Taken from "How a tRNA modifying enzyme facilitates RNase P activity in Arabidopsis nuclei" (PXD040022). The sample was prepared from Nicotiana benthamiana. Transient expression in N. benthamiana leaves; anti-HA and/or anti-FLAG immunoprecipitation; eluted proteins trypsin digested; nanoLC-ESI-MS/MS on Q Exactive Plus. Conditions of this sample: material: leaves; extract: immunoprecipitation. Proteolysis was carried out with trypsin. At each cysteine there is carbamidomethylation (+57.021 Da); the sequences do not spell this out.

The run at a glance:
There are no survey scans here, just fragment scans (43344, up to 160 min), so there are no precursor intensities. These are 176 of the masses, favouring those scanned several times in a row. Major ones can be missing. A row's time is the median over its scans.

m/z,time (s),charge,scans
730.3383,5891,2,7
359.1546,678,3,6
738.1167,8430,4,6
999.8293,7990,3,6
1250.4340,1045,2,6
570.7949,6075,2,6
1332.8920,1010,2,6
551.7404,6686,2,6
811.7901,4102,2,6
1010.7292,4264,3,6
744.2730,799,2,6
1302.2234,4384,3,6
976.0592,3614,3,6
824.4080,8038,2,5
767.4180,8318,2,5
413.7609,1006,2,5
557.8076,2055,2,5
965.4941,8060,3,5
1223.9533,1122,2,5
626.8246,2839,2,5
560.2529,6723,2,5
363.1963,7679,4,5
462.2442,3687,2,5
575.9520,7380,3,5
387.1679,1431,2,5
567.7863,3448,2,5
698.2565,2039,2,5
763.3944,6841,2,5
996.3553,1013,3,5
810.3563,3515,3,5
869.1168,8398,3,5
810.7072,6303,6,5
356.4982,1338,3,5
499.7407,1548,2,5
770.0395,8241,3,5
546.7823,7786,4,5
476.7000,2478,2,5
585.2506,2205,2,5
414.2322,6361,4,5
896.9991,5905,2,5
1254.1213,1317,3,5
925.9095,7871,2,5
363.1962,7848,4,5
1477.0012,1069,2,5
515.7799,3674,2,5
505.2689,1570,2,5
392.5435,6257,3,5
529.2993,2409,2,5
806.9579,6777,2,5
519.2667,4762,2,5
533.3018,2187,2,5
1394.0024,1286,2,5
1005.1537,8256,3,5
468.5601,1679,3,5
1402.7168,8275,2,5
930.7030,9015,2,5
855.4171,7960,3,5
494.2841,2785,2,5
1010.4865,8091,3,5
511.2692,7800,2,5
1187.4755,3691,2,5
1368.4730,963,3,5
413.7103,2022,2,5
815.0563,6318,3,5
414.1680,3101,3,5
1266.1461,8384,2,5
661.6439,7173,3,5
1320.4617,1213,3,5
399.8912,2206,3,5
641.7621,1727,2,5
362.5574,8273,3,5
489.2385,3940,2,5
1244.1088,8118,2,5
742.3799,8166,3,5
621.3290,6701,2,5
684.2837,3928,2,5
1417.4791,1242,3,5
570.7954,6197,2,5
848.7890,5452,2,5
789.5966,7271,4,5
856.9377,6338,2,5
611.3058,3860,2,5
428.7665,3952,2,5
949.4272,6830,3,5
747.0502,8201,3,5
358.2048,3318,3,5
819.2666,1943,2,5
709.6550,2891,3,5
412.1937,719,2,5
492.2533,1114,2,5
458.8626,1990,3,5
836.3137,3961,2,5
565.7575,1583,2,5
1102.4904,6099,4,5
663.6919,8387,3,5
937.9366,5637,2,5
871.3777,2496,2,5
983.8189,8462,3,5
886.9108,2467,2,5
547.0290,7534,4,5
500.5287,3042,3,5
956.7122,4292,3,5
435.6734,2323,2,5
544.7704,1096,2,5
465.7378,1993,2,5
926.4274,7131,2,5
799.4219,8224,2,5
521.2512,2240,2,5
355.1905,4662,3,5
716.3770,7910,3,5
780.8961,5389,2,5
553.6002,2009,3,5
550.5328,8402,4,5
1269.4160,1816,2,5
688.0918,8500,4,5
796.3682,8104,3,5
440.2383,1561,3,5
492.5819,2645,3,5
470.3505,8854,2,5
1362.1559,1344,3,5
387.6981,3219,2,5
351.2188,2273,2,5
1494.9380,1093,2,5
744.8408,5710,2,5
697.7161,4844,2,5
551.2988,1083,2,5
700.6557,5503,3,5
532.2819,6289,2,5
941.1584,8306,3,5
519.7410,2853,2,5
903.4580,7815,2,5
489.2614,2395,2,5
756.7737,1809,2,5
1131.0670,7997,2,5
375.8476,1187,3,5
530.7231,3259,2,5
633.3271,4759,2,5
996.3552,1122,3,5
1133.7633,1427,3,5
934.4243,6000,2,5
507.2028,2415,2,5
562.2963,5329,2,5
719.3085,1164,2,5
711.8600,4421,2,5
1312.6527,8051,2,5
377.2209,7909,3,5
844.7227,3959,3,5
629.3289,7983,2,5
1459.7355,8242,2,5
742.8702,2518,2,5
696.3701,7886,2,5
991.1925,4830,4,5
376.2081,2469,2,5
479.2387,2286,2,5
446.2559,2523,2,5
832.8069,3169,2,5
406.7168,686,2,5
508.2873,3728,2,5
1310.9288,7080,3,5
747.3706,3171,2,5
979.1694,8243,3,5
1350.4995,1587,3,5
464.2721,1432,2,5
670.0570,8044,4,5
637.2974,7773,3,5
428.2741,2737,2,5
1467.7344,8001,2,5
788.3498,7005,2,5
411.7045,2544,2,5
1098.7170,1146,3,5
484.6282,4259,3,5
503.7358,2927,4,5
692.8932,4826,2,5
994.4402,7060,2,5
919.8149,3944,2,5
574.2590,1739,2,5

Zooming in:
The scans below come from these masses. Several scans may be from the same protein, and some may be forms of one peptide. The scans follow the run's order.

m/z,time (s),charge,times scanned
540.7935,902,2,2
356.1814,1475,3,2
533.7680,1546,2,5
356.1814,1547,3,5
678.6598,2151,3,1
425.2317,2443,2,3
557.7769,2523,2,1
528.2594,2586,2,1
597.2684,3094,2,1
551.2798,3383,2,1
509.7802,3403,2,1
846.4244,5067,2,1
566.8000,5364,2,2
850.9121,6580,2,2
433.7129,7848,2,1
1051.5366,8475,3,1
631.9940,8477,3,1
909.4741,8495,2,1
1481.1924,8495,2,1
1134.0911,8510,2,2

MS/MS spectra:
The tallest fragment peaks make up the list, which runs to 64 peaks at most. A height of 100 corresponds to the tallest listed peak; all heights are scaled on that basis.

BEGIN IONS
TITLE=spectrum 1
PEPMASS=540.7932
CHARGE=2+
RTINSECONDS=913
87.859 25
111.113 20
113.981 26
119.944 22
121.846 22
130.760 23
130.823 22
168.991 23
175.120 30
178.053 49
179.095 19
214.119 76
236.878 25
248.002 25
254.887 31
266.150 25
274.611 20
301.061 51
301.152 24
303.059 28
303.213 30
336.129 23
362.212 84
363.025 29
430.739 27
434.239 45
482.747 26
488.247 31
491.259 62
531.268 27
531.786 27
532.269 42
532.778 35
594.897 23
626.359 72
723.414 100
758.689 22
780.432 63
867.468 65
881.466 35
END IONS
Best match: VNSGPPPEKR, 99%
From: 29 kDa ribonucleoprotein A, chloroplastic (Q08935, Nicotiana sylvestris)
Fragment matches:
723.414  y6
362.212  y6++
214.119  b2
626.359  y5
867.468  y8
780.432  y7
491.259  y9++
434.239  y8++
303.213  y2
175.120  y1
531.786  parent-H2O++
482.747  y9-NH3++
301.152  b3

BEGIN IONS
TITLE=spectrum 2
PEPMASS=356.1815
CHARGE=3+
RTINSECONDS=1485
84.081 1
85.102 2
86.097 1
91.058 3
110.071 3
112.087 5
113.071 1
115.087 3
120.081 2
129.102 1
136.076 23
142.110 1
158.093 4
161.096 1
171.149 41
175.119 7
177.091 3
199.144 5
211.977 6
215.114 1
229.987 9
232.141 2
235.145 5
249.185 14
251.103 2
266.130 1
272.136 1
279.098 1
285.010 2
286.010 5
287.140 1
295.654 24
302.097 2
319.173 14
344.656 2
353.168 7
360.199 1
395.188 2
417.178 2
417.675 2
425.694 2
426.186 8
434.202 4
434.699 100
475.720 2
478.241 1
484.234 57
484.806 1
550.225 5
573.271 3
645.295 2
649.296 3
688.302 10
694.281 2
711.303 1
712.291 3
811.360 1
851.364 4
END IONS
Best match: VVYDRDSGR, 99%
From: 29 kDa ribonucleoprotein A, chloroplastic (Q08935, Nicotiana sylvestris)
Fragment matches:
434.699  y7++
484.234  y8++
171.149  a2
295.654  y5++
136.076  imm. Y
319.173  y3
688.302  y6-NH3
426.186  y7-NH3++
353.168  y6++
175.119  y1
112.087  imm. R-NH3
199.144  b2
550.225  YDRD internal
434.202  y4
158.093  y1-NH3
851.364  y7-NH3
573.271  y5-NH3
425.694  y7-H2O++
475.720  y8-NH3++
251.103  YD-CO internal
344.656  y6-NH3++
417.178  y4-NH3
232.141  y2
287.140  y5-NH3++
279.098  YD internal
272.136  DR internal
215.114  y2-NH3

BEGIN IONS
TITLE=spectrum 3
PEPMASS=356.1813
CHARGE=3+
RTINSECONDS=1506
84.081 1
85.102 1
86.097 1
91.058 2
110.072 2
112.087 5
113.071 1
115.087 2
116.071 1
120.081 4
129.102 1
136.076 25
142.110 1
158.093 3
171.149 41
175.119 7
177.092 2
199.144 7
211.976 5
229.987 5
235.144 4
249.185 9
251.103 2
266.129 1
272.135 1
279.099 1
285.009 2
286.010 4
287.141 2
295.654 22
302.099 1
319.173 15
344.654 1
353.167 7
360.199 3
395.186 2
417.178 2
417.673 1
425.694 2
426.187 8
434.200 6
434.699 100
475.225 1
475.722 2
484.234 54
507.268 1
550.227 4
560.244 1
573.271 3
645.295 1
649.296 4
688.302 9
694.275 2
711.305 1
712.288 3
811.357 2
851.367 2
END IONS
Same precursor as scan 2 and at about the same time. Recurring here: that scan's b2, y1, y3, y4, y5++, y6++, y7++ and y8++.
Best match: VVYDRDSGR, 99%
From: 29 kDa ribonucleoprotein A, chloroplastic (Q08935, Nicotiana sylvestris)
Fragment matches:
434.699  y7++
484.234  y8++
171.149  a2
136.076  imm. Y
295.654  y5++
319.173  y3
688.302  y6-NH3
426.187  y7-NH3++
353.167  y6++
199.144  b2
175.119  y1
434.200  y4
112.087  imm. R-NH3
550.227  YDRD internal
158.093  y1-NH3
573.271  y5-NH3
851.367  y7-NH3
475.722  y8-NH3++
287.141  y5-NH3++
425.694  y7-H2O++
251.103  YD-CO internal
279.099  YD internal
344.654  y6-NH3++
272.135  DR internal
475.225  y8-H2O++

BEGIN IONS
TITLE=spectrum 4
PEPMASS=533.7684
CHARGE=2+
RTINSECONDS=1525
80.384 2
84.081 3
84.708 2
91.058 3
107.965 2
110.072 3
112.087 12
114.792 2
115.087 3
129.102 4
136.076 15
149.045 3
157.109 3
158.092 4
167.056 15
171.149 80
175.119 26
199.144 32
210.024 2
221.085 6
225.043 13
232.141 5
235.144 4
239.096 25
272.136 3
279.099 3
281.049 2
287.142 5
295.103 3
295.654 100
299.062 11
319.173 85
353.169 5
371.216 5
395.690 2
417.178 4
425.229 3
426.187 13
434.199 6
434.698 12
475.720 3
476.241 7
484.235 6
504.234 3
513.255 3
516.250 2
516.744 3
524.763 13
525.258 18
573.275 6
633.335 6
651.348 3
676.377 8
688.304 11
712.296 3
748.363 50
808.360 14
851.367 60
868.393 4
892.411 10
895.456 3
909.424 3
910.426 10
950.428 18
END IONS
Same neutral mass as scan 3, at another charge and at about the same time. Shared peaks include that scan's b2, y1, y3, y4, y5++, y6++, y7++ and y8++.
Best match: VVYDRDSGR, 99%
From: 29 kDa ribonucleoprotein A, chloroplastic (Q08935, Nicotiana sylvestris)
Fragment matches:
295.654  y5++
319.173  y3
171.149  a2
851.367  y7-NH3
748.363  b6
199.144  b2
175.119  y1
525.258  parent-NH3++
950.428  y8-NH3
136.076  imm. Y
524.763  parent-H2O++
426.187  y7-NH3++
112.087  imm. R-NH3
434.698  y7++
688.304  y6-NH3
892.411  b8
573.275  y5-NH3
434.199  y4
633.335  b5
484.235  y8++
353.169  y6++
232.141  y2
287.142  y5-NH3++
158.092  y1-NH3
417.178  y4-NH3
868.393  y7
157.109  y1-H2O
475.720  y8-NH3++
272.136  DR internal
279.099  YD internal

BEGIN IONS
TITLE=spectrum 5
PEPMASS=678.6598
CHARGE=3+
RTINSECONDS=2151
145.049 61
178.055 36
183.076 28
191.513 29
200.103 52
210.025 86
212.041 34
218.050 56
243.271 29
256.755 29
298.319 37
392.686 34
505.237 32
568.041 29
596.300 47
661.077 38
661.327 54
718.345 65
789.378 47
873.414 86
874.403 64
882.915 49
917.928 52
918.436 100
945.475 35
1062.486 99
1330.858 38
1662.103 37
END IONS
Best match: none found

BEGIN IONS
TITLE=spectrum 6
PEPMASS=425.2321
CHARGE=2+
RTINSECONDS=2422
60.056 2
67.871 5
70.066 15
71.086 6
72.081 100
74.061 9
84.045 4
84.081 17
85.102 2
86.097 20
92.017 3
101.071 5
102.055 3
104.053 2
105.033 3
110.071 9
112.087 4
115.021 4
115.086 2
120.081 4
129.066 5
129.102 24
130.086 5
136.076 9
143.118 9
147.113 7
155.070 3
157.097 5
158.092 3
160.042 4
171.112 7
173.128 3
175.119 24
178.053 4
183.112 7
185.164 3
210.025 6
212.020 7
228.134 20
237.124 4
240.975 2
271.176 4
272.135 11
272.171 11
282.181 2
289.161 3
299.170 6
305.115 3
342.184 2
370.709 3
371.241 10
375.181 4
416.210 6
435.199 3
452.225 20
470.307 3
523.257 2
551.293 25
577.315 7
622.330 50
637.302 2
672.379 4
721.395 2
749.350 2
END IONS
Best match: AGVAVYNR, 99%
From: Uncharacterized protein LOC104213360 isoform X1 (LOC104213360, A0A1U7V875, Nicotiana sylvestris)
Fragment matches:
72.081  imm. V
622.330  y5
551.293  y4
129.102  GV-CO internal
175.119  y1
452.225  y3
228.134  b3
272.135  y2-NH3
143.118  VA-CO internal
136.076  imm. Y
171.112  VA internal
299.170  b4
129.066  b2
101.071  a2
157.097  GV internal
112.087  imm. R-NH3
271.176  a4
289.161  y2
158.092  y1-NH3
435.199  y3-NH3
721.395  y6

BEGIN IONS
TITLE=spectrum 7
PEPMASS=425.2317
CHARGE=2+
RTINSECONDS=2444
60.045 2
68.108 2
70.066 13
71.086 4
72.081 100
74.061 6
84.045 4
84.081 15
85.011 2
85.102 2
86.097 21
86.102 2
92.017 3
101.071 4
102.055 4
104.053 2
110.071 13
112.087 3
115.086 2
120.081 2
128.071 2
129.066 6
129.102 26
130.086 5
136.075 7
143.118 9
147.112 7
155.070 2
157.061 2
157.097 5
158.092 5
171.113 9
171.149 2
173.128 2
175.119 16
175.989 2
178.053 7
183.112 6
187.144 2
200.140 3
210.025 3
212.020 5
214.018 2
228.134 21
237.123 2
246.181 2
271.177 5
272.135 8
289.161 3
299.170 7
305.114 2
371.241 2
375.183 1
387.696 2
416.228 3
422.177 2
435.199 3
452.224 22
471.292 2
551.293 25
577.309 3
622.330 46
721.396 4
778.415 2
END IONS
The same precursor as scan 6 and at about the same time. Shared peaks include scan 6's b3, b4, y1, y2, y3, y4, y5 and y6.
Best match: AGVAVYNR, 99%
From: Uncharacterized protein LOC104213360 isoform X1 (LOC104213360, A0A1U7V875, Nicotiana sylvestris)
Fragment matches:
72.081  imm. V
622.330  y5
129.102  GV-CO internal
551.293  y4
452.224  y3
228.134  b3
175.119  y1
143.118  VA-CO internal
171.113  VA internal
272.135  y2-NH3
136.075  imm. Y
299.170  b4
129.066  b2
157.097  GV internal
158.092  y1-NH3
271.177  a4
101.071  a2
721.396  y6
435.199  y3-NH3
289.161  y2
200.140  a3
112.087  imm. R-NH3
416.228  parent-H2O++
778.415  y7

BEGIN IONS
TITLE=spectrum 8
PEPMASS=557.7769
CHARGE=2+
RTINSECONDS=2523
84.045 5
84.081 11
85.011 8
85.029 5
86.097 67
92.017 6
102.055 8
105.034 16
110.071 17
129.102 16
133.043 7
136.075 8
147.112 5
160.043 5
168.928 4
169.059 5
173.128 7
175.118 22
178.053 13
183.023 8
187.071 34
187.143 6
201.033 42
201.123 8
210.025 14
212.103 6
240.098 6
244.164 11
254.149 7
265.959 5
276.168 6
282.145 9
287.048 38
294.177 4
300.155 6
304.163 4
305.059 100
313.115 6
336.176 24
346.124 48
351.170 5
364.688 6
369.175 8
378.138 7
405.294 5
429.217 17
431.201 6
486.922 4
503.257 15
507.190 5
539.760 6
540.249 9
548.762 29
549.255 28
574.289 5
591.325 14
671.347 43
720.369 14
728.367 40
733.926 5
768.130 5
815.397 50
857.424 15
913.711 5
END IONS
Best match: EGLSGPAAQER, 99%
From: Plasma membrane ATPase 2 (LOC107765797, A0AC58TS03, Nicotiana tabacum)
Fragment matches:
86.097  imm. L/I
815.397  y8
671.347  y6
728.367  y7
187.071  b2
336.176  y6++
175.118  y1
503.257  y4
282.145  b3-H2O
369.175  b4-H2O
102.055  a1
364.688  y7++
300.155  b3
574.289  y5
84.045  imm. E-H2O
169.059  b2-H2O
304.163  y2

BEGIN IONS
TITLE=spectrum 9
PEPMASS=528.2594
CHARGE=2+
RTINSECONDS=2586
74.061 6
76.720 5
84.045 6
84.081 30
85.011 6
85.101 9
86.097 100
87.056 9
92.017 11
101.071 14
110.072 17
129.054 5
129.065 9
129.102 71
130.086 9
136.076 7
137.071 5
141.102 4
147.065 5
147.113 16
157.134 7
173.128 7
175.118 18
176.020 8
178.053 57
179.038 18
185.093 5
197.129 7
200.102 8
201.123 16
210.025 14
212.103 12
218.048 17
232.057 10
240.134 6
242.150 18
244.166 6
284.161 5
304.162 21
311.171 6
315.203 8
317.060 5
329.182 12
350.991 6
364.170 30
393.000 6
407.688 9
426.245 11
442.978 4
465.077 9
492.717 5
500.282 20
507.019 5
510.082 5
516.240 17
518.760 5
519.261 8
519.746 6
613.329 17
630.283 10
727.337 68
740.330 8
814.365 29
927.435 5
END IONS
Best match: GALSPNPDER, 99%
From: Probable importin-7 homolog (LOC104242680, A0A1U7Y280, Nicotiana sylvestris)
Fragment matches:
86.097  imm. L/I
727.337  y6
364.170  y6++
814.365  y7
304.162  y2
175.118  y1
242.150  b3
516.240  y4
201.123  LS internal
101.071  a2
212.103  PN internal
329.182  b4
630.283  y5
129.065  b2
87.056  imm. N
407.688  y7++
519.261  parent-H2O++
173.128  LS-CO internal
519.746  parent-NH3++
84.045  imm. E-H2O
311.171  b4-H2O
185.093  SP internal
927.435  y8

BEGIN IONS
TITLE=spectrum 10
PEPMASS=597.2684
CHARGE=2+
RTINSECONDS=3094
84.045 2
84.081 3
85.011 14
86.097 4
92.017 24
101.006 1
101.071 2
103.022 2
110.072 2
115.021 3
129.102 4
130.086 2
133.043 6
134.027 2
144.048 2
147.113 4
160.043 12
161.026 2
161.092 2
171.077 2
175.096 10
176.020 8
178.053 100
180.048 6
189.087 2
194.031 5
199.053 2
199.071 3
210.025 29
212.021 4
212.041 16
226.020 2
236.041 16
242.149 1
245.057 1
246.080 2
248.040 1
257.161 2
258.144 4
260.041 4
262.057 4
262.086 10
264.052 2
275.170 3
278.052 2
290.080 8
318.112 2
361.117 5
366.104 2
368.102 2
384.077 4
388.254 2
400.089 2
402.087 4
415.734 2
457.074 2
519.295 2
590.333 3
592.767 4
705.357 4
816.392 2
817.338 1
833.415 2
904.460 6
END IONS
Best match: CEAQDAMLQK, 99%
From: Uncharacterized protein LOC104213360 isoform X1 (LOC104213360, A0A1U7V875, Nicotiana sylvestris)
Fragment matches:
262.086  a2
290.080  b2
904.460  y8
133.043  a1
361.117  b3
86.097  imm. L/I
129.102  y1-H2O
705.357  y6
147.113  y1
258.144  y2-NH3
590.333  y5
275.170  y2
84.081  imm. K-NH3
816.392  y7-NH3
130.086  y1-NH3
257.161  y2-H2O
388.254  y3
519.295  y4
833.415  y7
101.071  imm. Q
84.045  imm. E-H2O

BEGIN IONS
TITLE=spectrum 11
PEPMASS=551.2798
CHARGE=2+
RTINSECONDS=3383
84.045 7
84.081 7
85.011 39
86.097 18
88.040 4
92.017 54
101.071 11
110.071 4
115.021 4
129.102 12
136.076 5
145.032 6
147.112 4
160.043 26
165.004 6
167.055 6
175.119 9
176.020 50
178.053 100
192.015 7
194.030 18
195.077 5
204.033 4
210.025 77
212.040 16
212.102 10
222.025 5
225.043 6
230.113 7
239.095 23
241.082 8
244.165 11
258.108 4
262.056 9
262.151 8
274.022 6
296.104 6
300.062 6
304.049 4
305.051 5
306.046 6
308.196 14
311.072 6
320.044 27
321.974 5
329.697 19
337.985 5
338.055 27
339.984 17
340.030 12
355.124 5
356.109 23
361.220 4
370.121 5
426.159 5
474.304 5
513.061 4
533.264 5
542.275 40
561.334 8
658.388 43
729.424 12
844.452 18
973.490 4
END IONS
Best match: QEDAPSLVSR, 99%
From: Translational activator GCN1 isoform X1 (LOC104225374, A0A1U7WMG3, Nicotiana sylvestris)
Fragment matches:
658.388  y6
542.275  parent-H2O++
356.109  b3-NH3
329.697  y6++
86.097  imm. L/I
844.452  y8
729.424  y7
101.071  a1
175.119  y1
262.151  y2
561.334  y5
241.082  b2-NH3
84.045  imm. E-H2O
230.113  a2
355.124  b3-H2O
426.159  b4-H2O
474.304  y4
88.040  imm. D
973.490  y9
258.108  b2
361.220  y3

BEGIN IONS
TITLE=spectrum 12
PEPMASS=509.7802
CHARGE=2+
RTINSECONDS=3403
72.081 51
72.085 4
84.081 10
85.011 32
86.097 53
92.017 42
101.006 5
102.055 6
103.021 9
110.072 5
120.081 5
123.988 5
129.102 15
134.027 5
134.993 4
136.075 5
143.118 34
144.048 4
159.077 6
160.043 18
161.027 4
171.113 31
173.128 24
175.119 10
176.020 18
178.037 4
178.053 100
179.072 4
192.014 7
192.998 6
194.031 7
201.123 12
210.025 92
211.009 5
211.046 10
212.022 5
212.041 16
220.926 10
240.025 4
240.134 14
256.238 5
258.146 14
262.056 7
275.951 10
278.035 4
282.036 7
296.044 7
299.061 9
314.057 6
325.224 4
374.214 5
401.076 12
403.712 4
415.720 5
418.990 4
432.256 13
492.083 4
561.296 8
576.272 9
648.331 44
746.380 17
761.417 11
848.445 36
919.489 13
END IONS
Best match: VASISEGSIR, 99%
From: methionine--tRNA ligase (LOC104243638, A0A1U7YED8, Nicotiana sylvestris)
Fragment matches:
86.097  imm. L/I
72.081  imm. V
648.331  y6
848.445  y8
143.118  a2
171.113  b2
258.146  b3
240.134  b3-H2O
919.489  y9
432.256  y4
761.417  y7
175.119  y1
561.296  y5
102.055  imm. E
415.720  y8-H2O++

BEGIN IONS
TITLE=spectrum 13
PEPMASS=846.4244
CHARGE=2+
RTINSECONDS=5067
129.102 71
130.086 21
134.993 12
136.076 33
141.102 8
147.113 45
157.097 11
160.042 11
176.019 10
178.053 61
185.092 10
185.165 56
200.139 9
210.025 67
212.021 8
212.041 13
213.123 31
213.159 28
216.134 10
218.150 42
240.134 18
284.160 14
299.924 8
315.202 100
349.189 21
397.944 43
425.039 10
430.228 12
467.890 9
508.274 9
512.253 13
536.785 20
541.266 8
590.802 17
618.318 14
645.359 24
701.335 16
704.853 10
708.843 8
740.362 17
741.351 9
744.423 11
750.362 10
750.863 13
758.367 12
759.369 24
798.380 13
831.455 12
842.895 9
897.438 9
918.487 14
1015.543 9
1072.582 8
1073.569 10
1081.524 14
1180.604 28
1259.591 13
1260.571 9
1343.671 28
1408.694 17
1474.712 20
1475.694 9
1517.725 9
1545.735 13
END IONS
Best match: [Acetyl]-AVAPTAREENVYMAK, 99%
From: 14-3-3-like protein C (P93343, Nicotiana tabacum)
Fragment matches:
129.102  y1-H2O
147.113  y1
218.150  y2
136.076  imm. Y
213.123  b2
1180.604  b11
1343.671  b12
130.086  y1-NH3
349.189  y3
1474.712  b13
590.802  b11++
740.362  y13++
1408.694  y12
1081.524  b10
284.160  b3
512.253  y4
1545.735  b14
704.853  y12++
200.139  y2-H2O
541.266  b10++

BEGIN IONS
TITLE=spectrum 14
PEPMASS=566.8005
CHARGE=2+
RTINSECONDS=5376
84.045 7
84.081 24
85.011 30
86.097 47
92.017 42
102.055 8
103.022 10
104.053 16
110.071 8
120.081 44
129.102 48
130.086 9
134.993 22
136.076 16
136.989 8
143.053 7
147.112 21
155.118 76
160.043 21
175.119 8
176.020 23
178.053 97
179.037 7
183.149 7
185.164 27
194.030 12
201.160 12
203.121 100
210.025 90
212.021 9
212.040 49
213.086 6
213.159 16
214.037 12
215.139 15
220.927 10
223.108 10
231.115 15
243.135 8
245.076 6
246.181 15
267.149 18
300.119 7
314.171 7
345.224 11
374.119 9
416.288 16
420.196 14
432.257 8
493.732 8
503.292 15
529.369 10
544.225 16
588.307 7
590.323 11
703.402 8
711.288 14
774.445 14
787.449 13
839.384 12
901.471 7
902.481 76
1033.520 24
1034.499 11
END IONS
Best match: VMDEELGIVK, 99%
From: Glyceraldehyde-3-phosphate dehydrogenase B, chloroplastic (GAPB, P09044, Nicotiana tabacum)
Fragment matches:
203.121  a2
902.481  y8
129.102  y1-H2O
86.097  imm. L/I
1033.520  y9
84.081  imm. K-NH3
147.112  y1
104.053  imm. M
416.288  y4
246.181  y2
231.115  b2
787.449  y7
529.369  y5
130.086  y1-NH3
374.119  DEE internal
102.055  imm. E
84.045  imm. E-H2O

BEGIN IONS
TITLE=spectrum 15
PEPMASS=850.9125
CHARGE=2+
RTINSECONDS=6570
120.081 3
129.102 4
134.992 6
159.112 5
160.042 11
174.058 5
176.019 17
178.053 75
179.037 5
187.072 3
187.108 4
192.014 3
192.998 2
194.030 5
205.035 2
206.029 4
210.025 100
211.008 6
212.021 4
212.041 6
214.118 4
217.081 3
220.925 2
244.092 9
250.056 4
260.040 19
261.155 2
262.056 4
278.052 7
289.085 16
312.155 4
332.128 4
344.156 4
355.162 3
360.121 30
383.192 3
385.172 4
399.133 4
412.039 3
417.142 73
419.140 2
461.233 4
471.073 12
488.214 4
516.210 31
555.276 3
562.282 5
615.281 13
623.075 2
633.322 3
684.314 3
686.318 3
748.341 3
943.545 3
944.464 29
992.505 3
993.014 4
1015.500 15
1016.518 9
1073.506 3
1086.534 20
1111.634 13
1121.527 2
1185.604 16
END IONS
Best match: [Acetyl]-MDAGVVAAPVDATAENK, 99%
From: 40S ribosomal protein S5 (LOC107802477, A0A1S4AYA1, Nicotiana tabacum)
Fragment matches:
417.142  b4
516.210  b5
360.121  b3
944.464  y9
1086.534  y11
289.085  b2
1185.604  y12
1015.500  y10
615.281  b6
244.092  EN internal
562.282  y5
174.058  b1
488.214  a5
332.128  a3
312.155  PVD internal
129.102  y1-H2O
399.133  b4-H2O
461.233  y4
383.192  APVD internal
748.341  y7
633.322  y6
686.318  b7
187.072  DA internal
555.276  PVDATA internal
261.155  y2
1121.527  b12-H2O

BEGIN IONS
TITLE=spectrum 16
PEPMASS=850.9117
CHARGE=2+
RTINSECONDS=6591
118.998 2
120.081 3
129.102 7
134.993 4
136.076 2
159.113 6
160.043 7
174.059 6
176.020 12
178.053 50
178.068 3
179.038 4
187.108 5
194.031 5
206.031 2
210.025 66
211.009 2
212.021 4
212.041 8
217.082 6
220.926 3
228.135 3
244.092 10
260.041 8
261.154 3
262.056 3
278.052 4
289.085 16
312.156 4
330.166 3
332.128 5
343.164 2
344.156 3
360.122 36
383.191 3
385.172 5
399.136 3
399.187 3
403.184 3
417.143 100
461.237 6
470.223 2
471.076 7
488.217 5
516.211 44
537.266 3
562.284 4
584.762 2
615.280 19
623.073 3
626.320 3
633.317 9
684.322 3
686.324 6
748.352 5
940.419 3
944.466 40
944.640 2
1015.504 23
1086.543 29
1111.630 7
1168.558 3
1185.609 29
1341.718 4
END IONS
The same precursor as scan 15 and at about the same time. Shared peaks include that scan's y4, y5, y6, y7, y9, y10, y11 and y12.
Best match: [Acetyl]-MDAGVVAAPVDATAENK, 99%
From: 40S ribosomal protein S5 (LOC107802477, A0A1S4AYA1, Nicotiana tabacum)
Fragment matches:
417.143  b4
516.211  b5
944.466  y9
360.122  b3
1185.609  y12
1086.543  y11
1015.504  y10
615.280  b6
289.085  b2
244.092  EN internal
633.317  y6
129.102  y1-H2O
461.237  y4
174.059  b1
686.324  b7
748.352  y7
488.217  a5
332.128  a3
312.156  PVD internal
562.284  y5
399.136  b4-H2O
383.191  APVD internal
228.135  AGV internal
261.154  y2

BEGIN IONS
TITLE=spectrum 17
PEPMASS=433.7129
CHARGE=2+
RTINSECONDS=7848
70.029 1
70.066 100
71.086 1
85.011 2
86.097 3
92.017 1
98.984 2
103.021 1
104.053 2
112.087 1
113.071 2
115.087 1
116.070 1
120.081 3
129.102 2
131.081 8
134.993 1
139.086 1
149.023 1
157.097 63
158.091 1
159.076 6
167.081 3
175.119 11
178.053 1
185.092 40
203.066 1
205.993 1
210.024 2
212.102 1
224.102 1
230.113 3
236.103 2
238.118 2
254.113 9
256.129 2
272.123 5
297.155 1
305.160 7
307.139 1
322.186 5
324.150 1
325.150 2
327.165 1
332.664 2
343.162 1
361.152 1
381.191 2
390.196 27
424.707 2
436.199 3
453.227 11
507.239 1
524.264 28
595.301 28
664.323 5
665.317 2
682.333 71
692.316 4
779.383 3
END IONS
Best match: SPSYWAR, 80%; or something else, 20%
From: Uncharacterized protein LOC104233189 isoform X1 (LOC104233189, A0A1U7XD06, Nicotiana sylvestris), if the peptide is right
Fragment matches:
70.066  imm. P
682.333  y5
157.097  a2
185.092  b2
595.301  y4
390.196  y6++
175.119  y1
254.113  b3-H2O
272.123  b3
664.323  y5-H2O
692.316  b6
779.383  y6
167.081  b2-H2O
665.317  y5-NH3
424.707  parent-H2O++
332.664  y5-H2O++
381.191  y6-H2O++
158.091  y1-NH3
112.087  imm. R-NH3

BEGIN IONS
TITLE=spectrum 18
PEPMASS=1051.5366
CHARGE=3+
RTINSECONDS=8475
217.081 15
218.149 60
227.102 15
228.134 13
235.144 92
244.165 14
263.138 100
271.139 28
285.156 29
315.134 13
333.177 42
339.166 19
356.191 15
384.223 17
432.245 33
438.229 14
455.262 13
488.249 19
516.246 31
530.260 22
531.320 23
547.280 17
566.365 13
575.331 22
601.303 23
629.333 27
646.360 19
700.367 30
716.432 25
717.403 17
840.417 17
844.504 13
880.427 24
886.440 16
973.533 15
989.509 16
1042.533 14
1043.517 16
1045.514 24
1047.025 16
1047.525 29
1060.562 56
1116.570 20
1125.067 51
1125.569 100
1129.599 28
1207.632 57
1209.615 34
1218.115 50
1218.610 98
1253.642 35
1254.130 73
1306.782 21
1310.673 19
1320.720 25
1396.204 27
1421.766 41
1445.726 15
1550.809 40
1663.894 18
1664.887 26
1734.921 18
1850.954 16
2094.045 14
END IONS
Best match: VYVGNLAWGVDQDALETLFSEQGKVVDAK as its M+1 isotope, 95%
From: 29 kDa ribonucleoprotein A, chloroplastic (Q08935, Nicotiana sylvestris)
Fragment matches:
1125.569  y21++ M+1
263.138  b2
1218.610  y22++ M+1
235.144  a2
218.149  y2
1207.632  y11
1060.562  y10
1125.067  y21++
1218.115  y22++
333.177  y3
1421.766  y13
1550.809  y14
1253.642  y23++
1209.615  y22-NH3++
432.245  y4
516.246  b5-NH3
700.367  b7-NH3
285.156  GNL internal
1047.525  y19++ M+1
271.139  VGN internal
629.333  b6-NH3
1664.887  y15 M+1
1320.720  y12
716.432  y7
1045.514  parent-NH3+++
531.320  y5
1116.570  y21-NH3++
646.360  b6
1734.921  y16
1663.894  y15
384.223  VGNL internal
717.403  b7
989.509  y18++
886.440  b8-NH3
1047.025  y19++
973.533  y9
356.191  GNLA internal
217.081  SE internal
1042.533  b10-NH3
228.134  NL internal

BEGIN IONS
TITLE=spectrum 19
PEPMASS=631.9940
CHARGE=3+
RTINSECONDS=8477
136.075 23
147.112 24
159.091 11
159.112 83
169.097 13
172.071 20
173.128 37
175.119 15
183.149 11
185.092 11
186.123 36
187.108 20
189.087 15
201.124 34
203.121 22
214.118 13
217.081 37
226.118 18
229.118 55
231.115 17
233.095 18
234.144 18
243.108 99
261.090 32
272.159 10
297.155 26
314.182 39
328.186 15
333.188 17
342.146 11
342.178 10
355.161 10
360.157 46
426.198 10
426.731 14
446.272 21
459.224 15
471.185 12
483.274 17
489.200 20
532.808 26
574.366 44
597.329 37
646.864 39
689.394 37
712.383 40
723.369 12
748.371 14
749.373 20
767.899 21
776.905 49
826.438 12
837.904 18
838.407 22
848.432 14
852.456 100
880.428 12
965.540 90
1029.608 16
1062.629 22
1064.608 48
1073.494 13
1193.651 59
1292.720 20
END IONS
Best match: AGNVEMVEVIYDKLTGR, 99%
From: 29 kDa ribonucleoprotein A, chloroplastic (Q08935, Nicotiana sylvestris)
Fragment matches:
852.456  y7
243.108  b3
965.540  y8
1193.651  y10
229.118  VE internal
776.905  y13++
1064.608  y9
360.157  VEM internal
574.366  y5
712.383  y12++
646.864  y11++
314.182  a4
689.394  y6
597.329  y10++
186.123  NV-CO internal
201.124  VE-CO internal
261.090  EM internal
532.808  y9++
136.075  imm. Y
203.121  MV-CO internal
767.899  y13-H2O++
446.272  y4
489.200  EMVE internal
172.071  GN internal
1292.720  y11
233.095  EM-CO internal
333.188  y3
483.274  y8++
231.115  MV internal
328.186  VEV internal
459.224  VEMV internal
175.119  y1
426.731  y7++
214.118  NV internal
826.438  y14++
342.146  VEM-H2O internal
272.159  LTG internal
342.178  b4

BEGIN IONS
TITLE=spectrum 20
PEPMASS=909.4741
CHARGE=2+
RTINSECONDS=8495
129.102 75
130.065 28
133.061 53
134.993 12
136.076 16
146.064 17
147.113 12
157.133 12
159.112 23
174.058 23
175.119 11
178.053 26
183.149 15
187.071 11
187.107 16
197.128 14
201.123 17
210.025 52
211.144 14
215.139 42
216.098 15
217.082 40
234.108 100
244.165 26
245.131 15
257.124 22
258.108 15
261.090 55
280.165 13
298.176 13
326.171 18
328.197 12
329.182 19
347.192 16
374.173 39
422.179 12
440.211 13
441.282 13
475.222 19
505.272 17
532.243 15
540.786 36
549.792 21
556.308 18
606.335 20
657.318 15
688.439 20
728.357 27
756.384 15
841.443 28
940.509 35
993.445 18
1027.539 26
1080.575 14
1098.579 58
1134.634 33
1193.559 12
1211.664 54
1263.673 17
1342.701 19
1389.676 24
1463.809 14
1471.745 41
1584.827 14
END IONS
Best match: ALKGADGDIVSAIMELTN, 90%
From: Nascent polypeptide-associated complex subunit alpha-like protein 1 isoform X1 (LOC104235724, A0A1U7XMX6, Nicotiana sylvestris)
Fragment matches:
234.108  y2
1098.579  b12
261.090  ME internal
1211.664  b13
133.061  y1
215.139  LT internal
1471.745  b15
217.082  y2-NH3
374.173  IME internal
540.786  b12-H2O++
940.509  b10
841.443  b9
728.357  b8
1027.539  b11
159.112  VS-CO internal
549.792  b12++
606.335  b13++
1342.701  b14
475.222  MELT internal
329.182  y3-H2O
556.308  b6
505.272  b11-H2O++
347.192  y3
187.107  VS internal
216.098  y2-H2O
245.131  IM internal
1080.575  b12-H2O
1584.827  b16
197.128  LT-H2O internal
441.282  b5
157.133  a2
187.071  AD internal
Apparently also in the isolation window: AANVTVEPYWPLLFAK [z=2] - y1 147.113, b3 257.124, y6 688.439, y9 1134.634, y10 1263.673

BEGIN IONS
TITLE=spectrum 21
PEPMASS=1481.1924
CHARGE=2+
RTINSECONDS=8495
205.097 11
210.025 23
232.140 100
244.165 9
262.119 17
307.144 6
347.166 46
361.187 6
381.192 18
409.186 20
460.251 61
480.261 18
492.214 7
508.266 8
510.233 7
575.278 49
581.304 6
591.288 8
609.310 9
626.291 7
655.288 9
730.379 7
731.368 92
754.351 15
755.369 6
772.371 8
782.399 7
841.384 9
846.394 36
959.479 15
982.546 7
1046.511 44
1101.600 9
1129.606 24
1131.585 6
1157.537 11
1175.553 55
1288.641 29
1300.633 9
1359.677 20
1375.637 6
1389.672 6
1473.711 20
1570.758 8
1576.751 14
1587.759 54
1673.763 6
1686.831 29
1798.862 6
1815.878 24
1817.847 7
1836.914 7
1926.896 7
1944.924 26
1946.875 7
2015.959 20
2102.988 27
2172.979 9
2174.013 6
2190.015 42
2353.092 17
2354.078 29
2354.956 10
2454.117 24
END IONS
Best match: GFGFVTYSSAEEVNNAIESLDGVDLN[Deamidated]GR, 99%
From: 29 kDa ribonucleoprotein A, chloroplastic (Q08935, Nicotiana sylvestris)
Fragment matches:
232.140  y2
731.368  y7
460.251  y4
1175.553  y11
1587.759  y15
575.278  y5
347.166  y3
1046.511  y10
2190.015  y21
846.394  y8
2354.078  y22 M+1
1686.831  y16
1288.641  y12
2102.988  y20
1944.924  y18
2454.117  y23
1815.878  y17
2015.959  y19
1359.677  y13
1473.711  y14
409.186  b4
381.192  a4
2353.092  y22
262.119  b3
754.351  b7-H2O
959.479  y9
205.097  b2
1157.537  y11-H2O
841.384  b8-H2O
2172.979  y21-NH3
609.310  b6
591.288  b6-H2O
772.371  b7
1926.896  y18-H2O
1798.862  y17-NH3
581.304  a6
1673.763  b16

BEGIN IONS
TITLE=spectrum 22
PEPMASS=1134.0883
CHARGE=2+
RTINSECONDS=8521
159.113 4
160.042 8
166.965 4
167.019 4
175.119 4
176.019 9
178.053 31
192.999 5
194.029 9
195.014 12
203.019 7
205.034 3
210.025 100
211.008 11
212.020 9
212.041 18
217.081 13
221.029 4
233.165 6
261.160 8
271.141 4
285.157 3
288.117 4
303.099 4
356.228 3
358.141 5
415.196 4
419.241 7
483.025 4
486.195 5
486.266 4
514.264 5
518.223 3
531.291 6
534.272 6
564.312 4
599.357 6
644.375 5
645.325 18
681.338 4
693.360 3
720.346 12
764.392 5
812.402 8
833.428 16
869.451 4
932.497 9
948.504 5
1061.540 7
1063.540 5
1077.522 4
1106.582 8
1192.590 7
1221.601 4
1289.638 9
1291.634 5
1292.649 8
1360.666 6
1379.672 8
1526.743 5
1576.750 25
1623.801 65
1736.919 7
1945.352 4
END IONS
Best match: IFVGNLPFSADSAALAELFER, 99%
From: 29 kDa ribonucleoprotein A, chloroplastic (Q08935, Nicotiana sylvestris)
Fragment matches:
1623.801  y15
1292.649  y12
1106.582  y10
261.160  b2
812.402  y15++
1379.672  y13
233.165  a2
531.291  b5
644.375  b6
1526.743  y14
948.504  y8
764.392  y6
514.264  b5-NH3
271.141  VGN internal
681.338  y13-H2O++
1221.601  y11
564.312  y4
175.119  y1
285.157  GNL internal
518.223  PFSAD internal
693.360  y5

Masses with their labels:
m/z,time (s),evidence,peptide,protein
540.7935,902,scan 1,VNSGPPPEKR,"29 kDa ribonucleoprotein A, chloroplastic (Q08935)"
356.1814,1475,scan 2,VVYDRDSGR,"29 kDa ribonucleoprotein A, chloroplastic (Q08935)"
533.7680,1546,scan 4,VVYDRDSGR,"29 kDa ribonucleoprotein A, chloroplastic (Q08935)"
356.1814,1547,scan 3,VVYDRDSGR,"29 kDa ribonucleoprotein A, chloroplastic (Q08935)"
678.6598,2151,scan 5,unknown,-
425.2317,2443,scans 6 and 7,AGVAVYNR,Uncharacterized protein LOC104213360 isoform X1 (A0A1U7V875)
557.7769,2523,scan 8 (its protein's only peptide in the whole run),EGLSGPAAQER,Plasma membrane ATPase 2 (A0AC58TS03) (rests on one peptide)
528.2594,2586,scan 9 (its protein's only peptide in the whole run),GALSPNPDER,Probable importin-7 homolog (A0A1U7Y280) (rests on one peptide)
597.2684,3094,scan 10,CEAQDAMLQK,Uncharacterized protein LOC104213360 isoform X1 (A0A1U7V875)
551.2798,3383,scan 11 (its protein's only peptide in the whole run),QEDAPSLVSR,Translational activator GCN1 isoform X1 (A0A1U7WMG3) (rests on one peptide)
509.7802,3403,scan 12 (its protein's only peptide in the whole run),VASISEGSIR,methionine--tRNA ligase (A0A1U7YED8) (rests on one peptide)
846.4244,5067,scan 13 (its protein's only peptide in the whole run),[Acetyl]-AVAPTAREENVYMAK,14-3-3-like protein C (P93343) (rests on one peptide)
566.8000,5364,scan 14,VMDEELGIVK,GAPB
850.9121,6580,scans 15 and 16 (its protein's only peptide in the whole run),[Acetyl]-MDAGVVAAPVDATAENK,40S ribosomal protein S5 (A0A1S4AYA1) (rests on one peptide)
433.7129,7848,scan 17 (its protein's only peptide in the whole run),SPSYWAR (uncertain),"Uncharacterized protein LOC104233189 isoform X1 (A0A1U7XD06), if the peptide is right (rests on one peptide)"
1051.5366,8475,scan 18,VYVGNLAWGVDQDALETLFSEQGKVVDAK as its M+1 isotope,"29 kDa ribonucleoprotein A, chloroplastic (Q08935)"
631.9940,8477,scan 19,AGNVEMVEVIYDKLTGR,"29 kDa ribonucleoprotein A, chloroplastic (Q08935)"
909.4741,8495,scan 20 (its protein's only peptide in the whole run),ALKGADGDIVSAIMELTN,Nascent polypeptide-associated complex subunit alpha-like protein 1 isoform X1 (A0A1U7XMX6) (rests on one peptide)
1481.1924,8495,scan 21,GFGFVTYSSAEEVNNAIESLDGVDLN[Deamidated]GR,"29 kDa ribonucleoprotein A, chloroplastic (Q08935)"
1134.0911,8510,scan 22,IFVGNLPFSADSAALAELFER,"29 kDa ribonucleoprotein A, chloroplastic (Q08935)"

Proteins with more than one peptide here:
- Scans 1, 2, 3, 4, 18, 19, 21 and 22: 6 peptides of 29 kDa ribonucleoprotein A, chloroplastic (Q08935, Nicotiana sylvestris). These scans cover residues 89-126, 160-169, 190-227 and 230-257 of its 273 residues.
- Scans 6, 7 and 10: 2 peptides of Uncharacterized protein LOC104213360 isoform X1 (LOC104213360, A0A1U7V875, Nicotiana sylvestris). These scans cover residues 138-147 and 179-186 of its 241 residues.